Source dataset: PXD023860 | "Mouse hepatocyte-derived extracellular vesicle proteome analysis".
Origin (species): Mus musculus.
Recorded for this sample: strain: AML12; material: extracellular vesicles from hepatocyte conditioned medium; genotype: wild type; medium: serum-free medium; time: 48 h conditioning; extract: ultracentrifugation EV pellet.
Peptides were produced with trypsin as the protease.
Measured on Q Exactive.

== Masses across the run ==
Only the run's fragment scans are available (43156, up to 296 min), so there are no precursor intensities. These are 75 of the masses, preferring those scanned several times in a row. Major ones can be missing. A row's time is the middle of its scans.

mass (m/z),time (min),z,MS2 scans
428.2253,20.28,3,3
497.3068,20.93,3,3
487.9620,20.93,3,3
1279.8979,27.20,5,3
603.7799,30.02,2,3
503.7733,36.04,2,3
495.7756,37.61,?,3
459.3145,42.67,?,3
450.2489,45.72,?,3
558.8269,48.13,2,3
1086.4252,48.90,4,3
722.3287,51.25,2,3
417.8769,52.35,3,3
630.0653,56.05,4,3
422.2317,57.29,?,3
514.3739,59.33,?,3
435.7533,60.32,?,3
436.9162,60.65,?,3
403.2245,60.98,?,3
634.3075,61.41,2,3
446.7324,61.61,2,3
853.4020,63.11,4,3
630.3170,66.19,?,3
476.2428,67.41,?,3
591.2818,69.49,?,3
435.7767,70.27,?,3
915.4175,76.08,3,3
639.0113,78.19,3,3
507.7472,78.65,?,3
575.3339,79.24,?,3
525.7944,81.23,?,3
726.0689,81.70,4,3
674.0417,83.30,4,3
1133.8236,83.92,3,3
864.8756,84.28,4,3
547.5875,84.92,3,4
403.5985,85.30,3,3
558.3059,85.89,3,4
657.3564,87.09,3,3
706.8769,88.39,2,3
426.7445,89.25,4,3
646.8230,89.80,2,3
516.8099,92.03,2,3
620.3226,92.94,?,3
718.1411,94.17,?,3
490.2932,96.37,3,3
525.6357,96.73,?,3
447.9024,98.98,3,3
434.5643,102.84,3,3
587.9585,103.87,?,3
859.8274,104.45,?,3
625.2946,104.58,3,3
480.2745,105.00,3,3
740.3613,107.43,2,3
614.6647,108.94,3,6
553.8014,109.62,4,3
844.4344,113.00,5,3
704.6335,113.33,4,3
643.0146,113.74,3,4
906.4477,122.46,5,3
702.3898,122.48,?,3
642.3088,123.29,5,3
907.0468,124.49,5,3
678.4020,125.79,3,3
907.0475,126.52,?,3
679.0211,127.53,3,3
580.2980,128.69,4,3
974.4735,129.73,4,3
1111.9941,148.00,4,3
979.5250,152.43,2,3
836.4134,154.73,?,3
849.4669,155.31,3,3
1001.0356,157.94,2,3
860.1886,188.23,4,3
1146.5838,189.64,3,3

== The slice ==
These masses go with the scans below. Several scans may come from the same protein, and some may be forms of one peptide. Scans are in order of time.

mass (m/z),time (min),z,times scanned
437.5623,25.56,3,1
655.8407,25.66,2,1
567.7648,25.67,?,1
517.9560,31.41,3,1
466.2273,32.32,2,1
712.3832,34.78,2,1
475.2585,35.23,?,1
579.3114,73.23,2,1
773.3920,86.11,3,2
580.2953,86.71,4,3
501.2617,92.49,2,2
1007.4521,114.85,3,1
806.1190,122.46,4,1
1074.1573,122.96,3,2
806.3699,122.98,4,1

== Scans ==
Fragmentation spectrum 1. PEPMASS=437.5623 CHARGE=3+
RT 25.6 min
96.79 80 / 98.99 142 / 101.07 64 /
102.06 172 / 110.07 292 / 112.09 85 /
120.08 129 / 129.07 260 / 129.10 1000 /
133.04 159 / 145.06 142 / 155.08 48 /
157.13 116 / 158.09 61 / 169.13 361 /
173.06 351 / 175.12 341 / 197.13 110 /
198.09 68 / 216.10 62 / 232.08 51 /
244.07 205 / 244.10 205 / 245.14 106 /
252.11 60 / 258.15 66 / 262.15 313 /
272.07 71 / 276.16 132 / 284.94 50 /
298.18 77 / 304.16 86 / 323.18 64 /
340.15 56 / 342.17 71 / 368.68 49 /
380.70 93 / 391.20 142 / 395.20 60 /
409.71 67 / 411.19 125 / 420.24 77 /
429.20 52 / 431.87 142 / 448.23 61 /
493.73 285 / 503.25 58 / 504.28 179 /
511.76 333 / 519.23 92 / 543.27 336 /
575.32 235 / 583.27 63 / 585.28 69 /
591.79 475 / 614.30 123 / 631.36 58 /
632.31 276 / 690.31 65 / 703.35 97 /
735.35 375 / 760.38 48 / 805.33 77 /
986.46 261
Ranking:
* KPVGGHC[+57.0215]ALESR [firm, 99%]
Assigned peaks: immonium E at 102.06, immonium H at 110.07, immonium R-NH3 at 112.09, immonium C(cam) at 133.04, y1-NH3 at 158.09, y1 at 175.12, GGH internal at 252.11, y2 at 262.15, b7(2+) at 368.68, y3 at 391.20, b8-H2O(2+) at 395.20, PVGGH internal at 448.23, y9(2+) at 493.73, y4 at 504.28, y10(2+) at 543.27, y5 at 575.32, y11(2+) at 591.79, y6 at 735.35, y9 at 986.46

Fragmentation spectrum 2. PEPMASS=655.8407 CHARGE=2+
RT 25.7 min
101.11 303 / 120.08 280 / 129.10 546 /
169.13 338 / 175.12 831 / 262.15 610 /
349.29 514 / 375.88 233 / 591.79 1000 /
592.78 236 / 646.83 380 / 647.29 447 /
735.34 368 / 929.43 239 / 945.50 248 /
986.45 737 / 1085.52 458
The same neutral mass as scan 1, in a different charge state and at about the same time. Shared peaks include scan 1's y1, y2, y6, y9 and y11(2+).
Ranking:
* KPVGGHC[+57.0215]ALESR [firm, 99%]
Assigned peaks: a1 at 101.11, y1 at 175.12, y2 at 262.15, y11(2+) at 591.79, p-H2O(2+) at 646.83, y6 at 735.34, y8 at 929.43, y9 at 986.45, y10 at 1085.52

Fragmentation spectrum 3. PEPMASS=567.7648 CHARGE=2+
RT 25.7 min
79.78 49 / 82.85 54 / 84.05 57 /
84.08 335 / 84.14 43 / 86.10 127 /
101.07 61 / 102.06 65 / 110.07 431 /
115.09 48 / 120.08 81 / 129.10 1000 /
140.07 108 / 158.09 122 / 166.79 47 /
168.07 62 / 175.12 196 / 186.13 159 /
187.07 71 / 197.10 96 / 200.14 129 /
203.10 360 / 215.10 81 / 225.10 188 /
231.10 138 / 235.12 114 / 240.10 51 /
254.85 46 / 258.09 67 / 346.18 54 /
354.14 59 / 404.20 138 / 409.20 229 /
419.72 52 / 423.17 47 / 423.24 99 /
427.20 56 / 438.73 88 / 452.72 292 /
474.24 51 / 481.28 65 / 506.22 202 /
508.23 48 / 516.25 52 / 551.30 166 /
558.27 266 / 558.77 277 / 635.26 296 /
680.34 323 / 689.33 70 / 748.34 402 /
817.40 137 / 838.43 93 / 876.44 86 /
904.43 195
Ranking:
* TESHEQTFR [firm, 99%]
Assigned peaks: immonium E-H2O at 84.05, immonium Q at 101.07, immonium E at 102.06, immonium H at 110.07, immonium F at 120.08, y1-NH3 at 158.09, y1 at 175.12, a2 at 203.10, b2 at 231.10, ESH internal at 354.14, y6(2+) at 409.20, y3 at 423.24, y7(2+) at 452.72, y8-H2O(2+) at 508.23, y4 at 551.30, y5 at 680.34, y6 at 817.40, y7 at 904.43

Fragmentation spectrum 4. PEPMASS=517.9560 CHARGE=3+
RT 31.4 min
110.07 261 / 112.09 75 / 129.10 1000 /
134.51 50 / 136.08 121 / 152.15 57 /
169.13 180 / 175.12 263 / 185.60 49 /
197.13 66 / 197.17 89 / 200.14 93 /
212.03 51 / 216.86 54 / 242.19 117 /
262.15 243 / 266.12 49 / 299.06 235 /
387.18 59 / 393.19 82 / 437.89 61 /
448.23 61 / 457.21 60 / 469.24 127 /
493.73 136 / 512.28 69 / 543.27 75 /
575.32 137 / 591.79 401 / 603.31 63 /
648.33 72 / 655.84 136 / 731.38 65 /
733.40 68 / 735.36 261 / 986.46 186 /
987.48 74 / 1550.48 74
Relative to scan 2, the neutral mass is about 241.18 Da heavier. Shared peaks include that scan's y1, y2, y6, y9 and y11(2+).
Ranking:
* KLKPVGGHC[+57.0215]ALESR [firm, 99%]
Assigned peaks: immonium H at 110.07, immonium R-NH3 at 112.09, PV-CO internal at 169.13, y1 at 175.12, PV internal at 197.13, b2 at 242.19, y2 at 262.15, PVGGH internal at 448.23, y9(2+) at 493.73, p-NH3(3+) at 512.28, y10(2+) at 543.27, y5 at 575.32, y11(2+) at 591.79, y12(2+) at 655.84, y6 at 735.36, y9 at 986.46

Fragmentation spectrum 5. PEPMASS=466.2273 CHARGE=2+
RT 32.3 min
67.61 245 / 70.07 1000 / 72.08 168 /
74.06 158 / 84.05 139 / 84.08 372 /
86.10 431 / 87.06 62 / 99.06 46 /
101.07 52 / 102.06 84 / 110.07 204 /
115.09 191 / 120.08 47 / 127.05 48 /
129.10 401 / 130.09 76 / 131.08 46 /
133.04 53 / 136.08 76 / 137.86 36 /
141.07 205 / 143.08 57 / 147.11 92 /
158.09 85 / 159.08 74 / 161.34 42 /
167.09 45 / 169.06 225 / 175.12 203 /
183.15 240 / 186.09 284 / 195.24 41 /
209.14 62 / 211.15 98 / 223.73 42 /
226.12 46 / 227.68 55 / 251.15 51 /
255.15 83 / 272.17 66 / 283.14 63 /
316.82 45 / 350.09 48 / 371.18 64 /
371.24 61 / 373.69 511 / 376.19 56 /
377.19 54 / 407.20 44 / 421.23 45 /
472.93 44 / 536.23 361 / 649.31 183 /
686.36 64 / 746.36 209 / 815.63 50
Ranking:
* ANPLC[+57.0215]NSR [firm, 98%]
Assigned peaks: immonium P at 70.07, immonium L/I at 86.10, immonium N at 87.06, immonium C(cam) at 133.04, a2 at 158.09, b2-NH3 at 169.06, y1 at 175.12, PL-CO internal at 183.15, b2 at 186.09, PL internal at 211.15, a3 at 255.15, b3 at 283.14, PLC[+57.0215] internal at 371.18, y6(2+) at 373.69, y3 at 376.19, y4 at 536.23, y5 at 649.31, y6 at 746.36

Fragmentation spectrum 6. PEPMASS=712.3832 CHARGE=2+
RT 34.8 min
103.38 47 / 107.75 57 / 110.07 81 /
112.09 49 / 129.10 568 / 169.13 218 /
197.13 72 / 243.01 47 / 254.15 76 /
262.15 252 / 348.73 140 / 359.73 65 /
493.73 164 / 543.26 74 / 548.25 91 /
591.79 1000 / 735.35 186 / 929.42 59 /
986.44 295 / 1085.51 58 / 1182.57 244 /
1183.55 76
Against scan 2, the neutral mass is about 113.09 Da heavier. Recurring here: scan 2's y2, y6, y8, y9, y10 and y11(2+).
Ranking:
* LKPVGGHC[+57.0215]ALESR [firm, 98%]
Assigned peaks: immonium H at 110.07, immonium R-NH3 at 112.09, PV-CO internal at 169.13, PV internal at 197.13, PVG internal at 254.15, y2 at 262.15, y9(2+) at 493.73, y10(2+) at 543.26, y11(2+) at 591.79, y6 at 735.35, y8 at 929.42, y9 at 986.44, y10 at 1085.51, y11 at 1182.57

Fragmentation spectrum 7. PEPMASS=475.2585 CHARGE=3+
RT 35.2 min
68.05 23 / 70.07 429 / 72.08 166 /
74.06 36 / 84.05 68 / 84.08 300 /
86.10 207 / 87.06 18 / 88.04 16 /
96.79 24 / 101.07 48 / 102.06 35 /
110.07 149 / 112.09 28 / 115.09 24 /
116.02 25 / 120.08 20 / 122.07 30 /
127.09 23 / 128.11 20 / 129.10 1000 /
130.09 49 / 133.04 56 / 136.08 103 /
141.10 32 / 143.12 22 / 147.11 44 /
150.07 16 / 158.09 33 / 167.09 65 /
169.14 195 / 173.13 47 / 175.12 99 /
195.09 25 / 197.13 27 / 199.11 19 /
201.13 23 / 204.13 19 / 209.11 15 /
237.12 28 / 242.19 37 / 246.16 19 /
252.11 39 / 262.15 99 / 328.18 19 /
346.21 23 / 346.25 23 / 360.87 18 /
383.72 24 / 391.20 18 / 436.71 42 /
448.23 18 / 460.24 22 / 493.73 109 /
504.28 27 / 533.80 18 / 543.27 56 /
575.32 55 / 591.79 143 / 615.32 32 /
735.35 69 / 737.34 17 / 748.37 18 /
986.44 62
The same neutral mass as scan 6, at another charge and at about the same time. Shared peaks include that scan's y2, y6, y9(2+), y10(2+) and y11(2+).
Ranking:
* LKPVGGHC[+57.0215]ALESR [firm, 99%]
Assigned peaks: immonium P at 70.07, immonium V at 72.08, immonium E-H2O at 84.05, immonium K-NH3 at 84.08, immonium L/I at 86.10, immonium E at 102.06, immonium H at 110.07, immonium R-NH3 at 112.09, immonium C(cam) at 133.04, y1-NH3 at 158.09, y1 at 175.12, b2 at 242.19, GGH internal at 252.11, y2 at 262.15, y3 at 391.20, y7(2+) at 436.71, PVGGH internal at 448.23, y9(2+) at 493.73, y4 at 504.28, y10(2+) at 543.27, y5 at 575.32, y11(2+) at 591.79, y6 at 735.35

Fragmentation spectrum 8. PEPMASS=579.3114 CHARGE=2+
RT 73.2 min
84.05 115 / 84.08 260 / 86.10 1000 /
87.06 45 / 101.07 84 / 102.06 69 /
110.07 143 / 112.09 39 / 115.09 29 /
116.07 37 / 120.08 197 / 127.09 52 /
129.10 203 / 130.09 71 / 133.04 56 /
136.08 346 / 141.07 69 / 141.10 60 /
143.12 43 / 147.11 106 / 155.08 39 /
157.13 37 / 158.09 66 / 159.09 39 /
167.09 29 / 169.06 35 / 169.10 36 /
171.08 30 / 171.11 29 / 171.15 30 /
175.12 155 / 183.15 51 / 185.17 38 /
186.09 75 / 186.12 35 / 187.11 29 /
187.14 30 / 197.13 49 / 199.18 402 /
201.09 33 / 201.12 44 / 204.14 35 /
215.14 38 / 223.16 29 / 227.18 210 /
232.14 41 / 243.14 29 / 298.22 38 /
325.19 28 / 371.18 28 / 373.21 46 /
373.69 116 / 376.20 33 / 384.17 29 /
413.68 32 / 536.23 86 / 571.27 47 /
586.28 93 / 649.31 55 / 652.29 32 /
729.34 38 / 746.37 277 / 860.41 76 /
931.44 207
Against scan 5, the neutral mass is about 226.17 Da heavier. Shared peaks include that scan's y1, y3, y4, y5, y6 and y6(2+).
Ranking:
* LIANPLC[+57.0215]NSR [firm, 99%]
Assigned peaks: immonium L/I at 86.10, immonium N at 87.06, immonium R-NH3 at 112.09, immonium C(cam) at 133.04, y1-NH3 at 158.09, y1 at 175.12, AN internal at 186.09, a2 at 199.18, b2 at 227.18, b3 at 298.22, NPL internal at 325.19, PLC[+57.0215] internal at 371.18, y6(2+) at 373.69, y3 at 376.20, y4 at 536.23, y5 at 649.31, y6-NH3 at 729.34, y6 at 746.37, y7 at 860.41, y8 at 931.44

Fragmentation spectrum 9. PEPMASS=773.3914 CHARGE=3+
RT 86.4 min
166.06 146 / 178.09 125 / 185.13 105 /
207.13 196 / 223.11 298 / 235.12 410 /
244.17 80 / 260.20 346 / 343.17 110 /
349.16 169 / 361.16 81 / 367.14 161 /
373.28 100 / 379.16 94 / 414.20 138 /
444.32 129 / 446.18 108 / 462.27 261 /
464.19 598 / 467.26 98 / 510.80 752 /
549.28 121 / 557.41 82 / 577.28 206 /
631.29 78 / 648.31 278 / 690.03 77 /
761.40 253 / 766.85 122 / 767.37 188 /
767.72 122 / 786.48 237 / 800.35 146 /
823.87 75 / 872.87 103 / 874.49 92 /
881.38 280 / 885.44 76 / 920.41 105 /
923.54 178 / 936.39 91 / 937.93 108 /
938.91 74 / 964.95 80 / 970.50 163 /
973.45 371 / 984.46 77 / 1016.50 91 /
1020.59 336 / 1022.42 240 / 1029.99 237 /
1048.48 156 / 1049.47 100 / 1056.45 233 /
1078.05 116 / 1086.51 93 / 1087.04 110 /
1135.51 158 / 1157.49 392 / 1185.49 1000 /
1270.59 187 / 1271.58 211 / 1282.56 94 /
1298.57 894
Ranking:
* YSQYNERDEIPHNDIALLK [firm, 99%]
Assigned peaks: IA internal at 185.13, PH-CO internal at 207.13, a2 at 223.11, PH internal at 235.12, y2 at 260.20, NDI internal at 343.17, PHN internal at 349.16, b3-H2O at 361.16, HND internal at 367.14, y3 at 373.28, b3 at 379.16, NDIA internal at 414.20, y4 at 444.32, y8(2+) at 462.27, PHND internal at 464.19, y9(2+) at 510.80, y5 at 557.41, PHNDI internal at 577.28, y17(3+) at 690.03, b12(2+) at 766.85, p-NH3(3+) at 767.72, y7 at 786.48, b13(2+) at 823.87, b14-NH3(2+) at 872.87, b14(2+) at 881.38, y8 at 923.54, b15(2+) at 937.93, y16(2+) at 970.50, b16(2+) at 973.45, y9 at 1020.59, b17(2+) at 1029.99, b8 at 1056.45, y18(2+) at 1078.05, b18(2+) at 1086.51, a9 at 1157.49, b9 at 1185.49, b10 at 1298.57

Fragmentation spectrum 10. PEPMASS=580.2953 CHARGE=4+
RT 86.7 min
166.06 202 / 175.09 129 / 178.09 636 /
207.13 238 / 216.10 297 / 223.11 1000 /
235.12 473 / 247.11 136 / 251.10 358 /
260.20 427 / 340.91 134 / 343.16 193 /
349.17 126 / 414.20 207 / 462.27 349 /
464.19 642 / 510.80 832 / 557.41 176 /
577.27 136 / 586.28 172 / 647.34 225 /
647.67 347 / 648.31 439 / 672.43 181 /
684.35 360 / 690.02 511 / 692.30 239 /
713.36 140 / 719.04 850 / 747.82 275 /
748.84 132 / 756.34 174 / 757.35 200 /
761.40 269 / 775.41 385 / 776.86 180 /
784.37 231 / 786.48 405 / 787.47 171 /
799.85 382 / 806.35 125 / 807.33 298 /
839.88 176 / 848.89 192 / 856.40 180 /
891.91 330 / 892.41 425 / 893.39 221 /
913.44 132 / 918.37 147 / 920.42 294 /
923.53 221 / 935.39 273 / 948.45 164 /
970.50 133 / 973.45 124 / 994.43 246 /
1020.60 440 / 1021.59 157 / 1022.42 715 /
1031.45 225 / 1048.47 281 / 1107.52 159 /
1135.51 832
Same neutral mass as scan 9, in a different charge state and at about the same time. The peaks in common include that scan's y2, y5, y7, y8, y8(2+), y9(2+), y16(2+) and y17(3+).
Ranking:
* YSQYNERDEIPHNDIALLK [firm, 99%]
Assigned peaks: a2 at 223.11, b2 at 251.10, y2 at 260.20, NDI internal at 343.16, PHN internal at 349.17, NDIA internal at 414.20, y8(2+) at 462.27, PHND internal at 464.19, y9(2+) at 510.80, y5 at 557.41, PHNDI internal at 577.27, y16(3+) at 647.34, y16(3+)+i at 647.67, PHNDIA internal at 648.31, y6 at 672.43, y17(3+) at 690.02, y18(3+) at 719.04, y7 at 786.48, y8 at 923.53, y16(2+) at 970.50, b16(2+) at 973.45

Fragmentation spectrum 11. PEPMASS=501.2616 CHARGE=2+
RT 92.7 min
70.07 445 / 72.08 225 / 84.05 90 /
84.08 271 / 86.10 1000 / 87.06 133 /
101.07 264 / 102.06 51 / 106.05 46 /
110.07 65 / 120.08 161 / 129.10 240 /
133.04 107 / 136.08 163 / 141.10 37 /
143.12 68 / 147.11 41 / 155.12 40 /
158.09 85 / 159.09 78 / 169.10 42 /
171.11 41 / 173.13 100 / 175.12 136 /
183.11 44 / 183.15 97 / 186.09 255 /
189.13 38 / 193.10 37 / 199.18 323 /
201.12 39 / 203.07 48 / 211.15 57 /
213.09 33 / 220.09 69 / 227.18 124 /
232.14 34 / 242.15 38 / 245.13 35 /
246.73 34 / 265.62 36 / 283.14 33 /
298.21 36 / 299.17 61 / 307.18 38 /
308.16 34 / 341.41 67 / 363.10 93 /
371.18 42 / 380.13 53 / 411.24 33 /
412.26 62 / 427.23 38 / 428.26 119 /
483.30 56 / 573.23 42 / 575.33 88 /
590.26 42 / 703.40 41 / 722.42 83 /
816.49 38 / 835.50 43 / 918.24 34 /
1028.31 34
Against scan 8, this peptide measures about 156.10 Da lighter. Recurring here: that scan's b2 and b3. Shifted by that mass: that scan's y3 to 220.09 (y2 here), y4 to 380.13 (y3 here), y6 to 590.26 (y5 here).
Ranking:
* LIANPLC[+57.0215]NS [fair, 80%]
* something unlisted [speculative, 20%]
Assigned peaks: immonium P at 70.07, immonium L/I at 86.10, immonium N at 87.06, y1 at 106.05, immonium C(cam) at 133.04, a2 at 199.18, y2-NH3 at 203.07, y2 at 220.09, b2 at 227.18, ANP internal at 283.14, b3 at 298.21, IAN internal at 299.17, y3-NH3 at 363.10, PLC[+57.0215] internal at 371.18, y3 at 380.13, b4 at 412.26, y5-NH3 at 573.23, y5 at 590.26

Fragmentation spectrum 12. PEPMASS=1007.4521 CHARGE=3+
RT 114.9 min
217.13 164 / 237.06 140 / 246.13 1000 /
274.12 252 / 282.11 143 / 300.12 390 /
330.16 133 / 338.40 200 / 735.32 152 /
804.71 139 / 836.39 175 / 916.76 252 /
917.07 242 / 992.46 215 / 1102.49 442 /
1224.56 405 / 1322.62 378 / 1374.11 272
Ranking:
* C[+57.0215]LPSDPFPSGTEC[+57.0215]HISGWGVTETGEGSR [good, 90%]
Assigned peaks: a2 at 246.13, b2 at 274.12, PSD-H2O internal at 282.11, PSD internal at 300.12, y7 at 735.32, y8 at 836.39, y10 at 992.46, y21(2+) at 1102.49, y23(2+) at 1224.56, y13 at 1322.62, y26(2+) at 1374.11

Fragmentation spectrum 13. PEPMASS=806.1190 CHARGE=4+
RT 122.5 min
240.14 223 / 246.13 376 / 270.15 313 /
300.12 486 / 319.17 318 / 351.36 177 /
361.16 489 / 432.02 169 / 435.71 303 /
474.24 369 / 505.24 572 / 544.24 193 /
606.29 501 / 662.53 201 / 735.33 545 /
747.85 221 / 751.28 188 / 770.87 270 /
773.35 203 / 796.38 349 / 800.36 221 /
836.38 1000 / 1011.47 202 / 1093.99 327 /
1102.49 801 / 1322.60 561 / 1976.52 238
Ranking:
* TVC[+57.0215]LPSDPFPSGTEC[+57.0215]HISGWGVTETGEGSR via the M+1 peak [good, 90%]
Assigned peaks: PSD internal at 300.12, y3 at 319.17, b3 at 361.16, b4 at 474.24, y5 at 505.24, PSDPF internal at 544.24, y6 at 606.29, y7 at 735.33, b7 at 773.35, y8 at 836.38, y21-NH3(2+) at 1093.99, y21(2+) at 1102.49, y13 at 1322.60

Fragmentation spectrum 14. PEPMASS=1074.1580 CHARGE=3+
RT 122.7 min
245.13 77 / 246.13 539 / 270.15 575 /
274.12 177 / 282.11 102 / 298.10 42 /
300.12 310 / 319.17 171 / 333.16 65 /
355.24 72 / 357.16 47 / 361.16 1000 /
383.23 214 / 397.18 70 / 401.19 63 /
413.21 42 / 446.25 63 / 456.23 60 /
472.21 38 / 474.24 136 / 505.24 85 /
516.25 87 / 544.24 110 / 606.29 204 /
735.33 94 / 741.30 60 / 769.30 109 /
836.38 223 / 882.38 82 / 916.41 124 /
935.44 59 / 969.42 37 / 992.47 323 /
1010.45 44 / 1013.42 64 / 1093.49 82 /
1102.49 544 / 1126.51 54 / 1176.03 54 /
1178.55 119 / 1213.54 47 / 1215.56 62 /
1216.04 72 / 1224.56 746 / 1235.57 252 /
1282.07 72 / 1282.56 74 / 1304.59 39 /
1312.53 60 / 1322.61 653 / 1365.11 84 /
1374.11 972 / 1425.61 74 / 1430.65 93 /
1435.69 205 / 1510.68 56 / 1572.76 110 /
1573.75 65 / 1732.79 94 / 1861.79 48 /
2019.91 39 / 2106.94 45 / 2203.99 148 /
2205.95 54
Relative to scan 12, the neutral mass is about 200.12 Da heavier. Recurring here: scan 12's y7, y8, y10, y13, y21(2+), y23(2+) and y26(2+). Moved by the same mass: scan 12's b2 to 474.24 (b4 here).
Ranking:
* TVC[+57.0215]LPSDPFPSGTEC[+57.0215]HISGWGVTETGEGSR [firm, 99%]
Assigned peaks: y2-NH3 at 245.13, C[+57.0215]L-CO internal at 246.13, C[+57.0215]L internal at 274.12, PSD-H2O internal at 282.11, C[+57.0215]H internal at 298.10, PSD internal at 300.12, y3 at 319.17, a3 at 333.16, b3 at 361.16, PSDP internal at 397.18, LPSD internal at 413.21, a4 at 446.25, b4-H2O at 456.23, PSGTE internal at 472.21, b4 at 474.24, y5 at 505.24, PSDPF internal at 544.24, y6 at 606.29, y7 at 735.33, y8 at 836.38, y9 at 935.44, y10 at 992.47, y19(2+) at 1010.45, y21-H2O(2+) at 1093.49, y21(2+) at 1102.49, y22(2+) at 1176.03, y11 at 1178.55, y23-H2O(2+) at 1215.56, y23-NH3(2+) at 1216.04, y23(2+) at 1224.56, y12 at 1235.57, y24(2+) at 1282.07, y13-H2O at 1304.59, y13 at 1322.61, y26-H2O(2+) at 1365.11, y26(2+) at 1374.11, y27(2+) at 1430.65, y14 at 1435.69, y28(2+) at 1510.68, y15 at 1572.76, y16 at 1732.79, y19 at 2019.91, y20 at 2106.94, y21 at 2203.99

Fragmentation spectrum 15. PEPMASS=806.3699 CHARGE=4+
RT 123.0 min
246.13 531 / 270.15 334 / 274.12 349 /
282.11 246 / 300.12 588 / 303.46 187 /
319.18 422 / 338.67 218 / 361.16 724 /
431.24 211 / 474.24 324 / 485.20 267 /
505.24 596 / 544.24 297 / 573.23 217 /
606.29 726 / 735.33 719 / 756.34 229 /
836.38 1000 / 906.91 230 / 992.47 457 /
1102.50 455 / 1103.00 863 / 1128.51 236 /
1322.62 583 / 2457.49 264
Ranking:
* TVC[+57.0215]LPSDPFPSGTEC[+57.0215]HISGWGVTETGEGSR via the M+2 peak [good, 90%]
Assigned peaks: C[+57.0215]L-CO internal at 246.13, C[+57.0215]L internal at 274.12, PSD-H2O internal at 282.11, PSD internal at 300.12, y3 at 319.18, b3 at 361.16, b4 at 474.24, y5 at 505.24, PSDPF internal at 544.24, y6 at 606.29, y7 at 735.33, y8 at 836.38, y10 at 992.47, y21(2+) at 1102.50, y21(2+)+i at 1103.00, y13 at 1322.62

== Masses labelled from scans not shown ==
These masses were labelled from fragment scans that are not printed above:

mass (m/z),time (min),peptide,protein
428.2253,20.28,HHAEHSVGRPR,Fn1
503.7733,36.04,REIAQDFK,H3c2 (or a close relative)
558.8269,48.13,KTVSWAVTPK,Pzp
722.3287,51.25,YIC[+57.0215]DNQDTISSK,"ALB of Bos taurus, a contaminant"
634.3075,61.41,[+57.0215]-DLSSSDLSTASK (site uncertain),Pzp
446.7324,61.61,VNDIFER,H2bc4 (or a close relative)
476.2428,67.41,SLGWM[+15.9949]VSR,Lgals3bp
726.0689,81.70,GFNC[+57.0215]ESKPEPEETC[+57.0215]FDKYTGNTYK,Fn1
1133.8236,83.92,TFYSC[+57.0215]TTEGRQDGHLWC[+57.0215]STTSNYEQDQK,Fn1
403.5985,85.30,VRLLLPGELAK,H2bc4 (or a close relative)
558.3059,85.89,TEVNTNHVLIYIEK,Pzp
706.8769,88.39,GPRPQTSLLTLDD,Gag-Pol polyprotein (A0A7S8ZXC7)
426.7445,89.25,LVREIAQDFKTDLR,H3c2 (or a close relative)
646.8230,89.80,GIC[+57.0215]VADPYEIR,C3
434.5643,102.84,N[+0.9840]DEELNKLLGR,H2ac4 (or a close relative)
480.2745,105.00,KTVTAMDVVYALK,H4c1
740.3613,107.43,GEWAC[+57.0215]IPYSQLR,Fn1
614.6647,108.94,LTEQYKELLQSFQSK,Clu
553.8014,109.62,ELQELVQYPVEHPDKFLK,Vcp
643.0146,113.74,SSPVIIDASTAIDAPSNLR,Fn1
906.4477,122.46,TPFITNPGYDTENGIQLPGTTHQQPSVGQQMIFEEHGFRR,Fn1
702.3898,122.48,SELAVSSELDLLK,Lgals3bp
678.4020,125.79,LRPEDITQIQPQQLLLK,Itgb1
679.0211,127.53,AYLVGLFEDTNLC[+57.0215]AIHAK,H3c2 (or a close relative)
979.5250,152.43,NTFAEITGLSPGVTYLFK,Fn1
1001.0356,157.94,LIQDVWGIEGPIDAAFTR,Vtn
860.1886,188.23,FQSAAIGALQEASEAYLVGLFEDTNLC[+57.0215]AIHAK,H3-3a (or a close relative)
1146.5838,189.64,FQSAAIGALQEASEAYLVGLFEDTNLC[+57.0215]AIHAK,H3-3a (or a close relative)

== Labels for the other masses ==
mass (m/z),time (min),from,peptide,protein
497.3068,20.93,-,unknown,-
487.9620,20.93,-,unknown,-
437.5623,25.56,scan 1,KPVGGHC[+57.0215]ALESR,Habp2
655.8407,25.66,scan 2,KPVGGHC[+57.0215]ALESR,Habp2
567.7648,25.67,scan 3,TESHEQTFR,Habp2
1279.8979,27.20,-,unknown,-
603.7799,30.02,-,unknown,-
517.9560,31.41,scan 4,KLKPVGGHC[+57.0215]ALESR,Habp2
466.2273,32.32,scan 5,ANPLC[+57.0215]NSR,Habp2
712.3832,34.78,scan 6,LKPVGGHC[+57.0215]ALESR,Habp2
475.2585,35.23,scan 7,LKPVGGHC[+57.0215]ALESR,Habp2
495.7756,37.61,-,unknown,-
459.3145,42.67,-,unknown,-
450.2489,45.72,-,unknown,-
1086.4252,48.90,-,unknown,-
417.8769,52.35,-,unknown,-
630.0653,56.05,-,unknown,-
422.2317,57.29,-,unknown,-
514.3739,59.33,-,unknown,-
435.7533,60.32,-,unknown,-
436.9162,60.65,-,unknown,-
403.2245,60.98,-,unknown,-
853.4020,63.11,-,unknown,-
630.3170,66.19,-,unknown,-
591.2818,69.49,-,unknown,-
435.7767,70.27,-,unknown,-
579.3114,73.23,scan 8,LIANPLC[+57.0215]NSR,Habp2
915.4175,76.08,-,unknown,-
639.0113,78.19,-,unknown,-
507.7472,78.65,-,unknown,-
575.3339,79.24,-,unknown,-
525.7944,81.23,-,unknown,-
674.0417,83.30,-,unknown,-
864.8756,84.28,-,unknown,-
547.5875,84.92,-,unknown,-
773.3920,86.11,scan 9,YSQYNERDEIPHNDIALLK,Habp2
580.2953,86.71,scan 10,YSQYNERDEIPHNDIALLK,Habp2
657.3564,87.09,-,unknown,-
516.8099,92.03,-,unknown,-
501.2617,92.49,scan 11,LIANPLC[+57.0215]NS (uncertain),"Habp2, if the peptide is right"
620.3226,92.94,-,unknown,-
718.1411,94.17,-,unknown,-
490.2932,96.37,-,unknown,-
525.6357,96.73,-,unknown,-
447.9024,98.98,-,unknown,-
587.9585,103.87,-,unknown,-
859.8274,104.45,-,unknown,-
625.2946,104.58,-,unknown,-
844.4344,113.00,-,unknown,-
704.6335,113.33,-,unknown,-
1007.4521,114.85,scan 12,C[+57.0215]LPSDPFPSGTEC[+57.0215]HISGWGVTETGEGSR,Habp2
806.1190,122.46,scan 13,TVC[+57.0215]LPSDPFPSGTEC[+57.0215]HISGWGVTETGEGSR via the M+1 peak,Habp2
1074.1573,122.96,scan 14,TVC[+57.0215]LPSDPFPSGTEC[+57.0215]HISGWGVTETGEGSR,Habp2
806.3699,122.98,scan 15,TVC[+57.0215]LPSDPFPSGTEC[+57.0215]HISGWGVTETGEGSR via the M+2 peak,Habp2
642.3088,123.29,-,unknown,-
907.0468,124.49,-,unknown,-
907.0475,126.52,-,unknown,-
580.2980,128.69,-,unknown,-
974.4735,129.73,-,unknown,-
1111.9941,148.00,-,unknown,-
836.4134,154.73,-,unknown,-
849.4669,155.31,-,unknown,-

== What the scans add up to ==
- Scans 1, 2, 3, 4, 5, 6, 7, 8, 9, 10, 12, 13, 14 and 15: 9 peptides of Factor VII-activating protease (Habp2, Q8K0D2). These scans cover residues 381-389, 396-427, 431-460 and 469-478 of its 558 residues. Scan 11 may belong here too.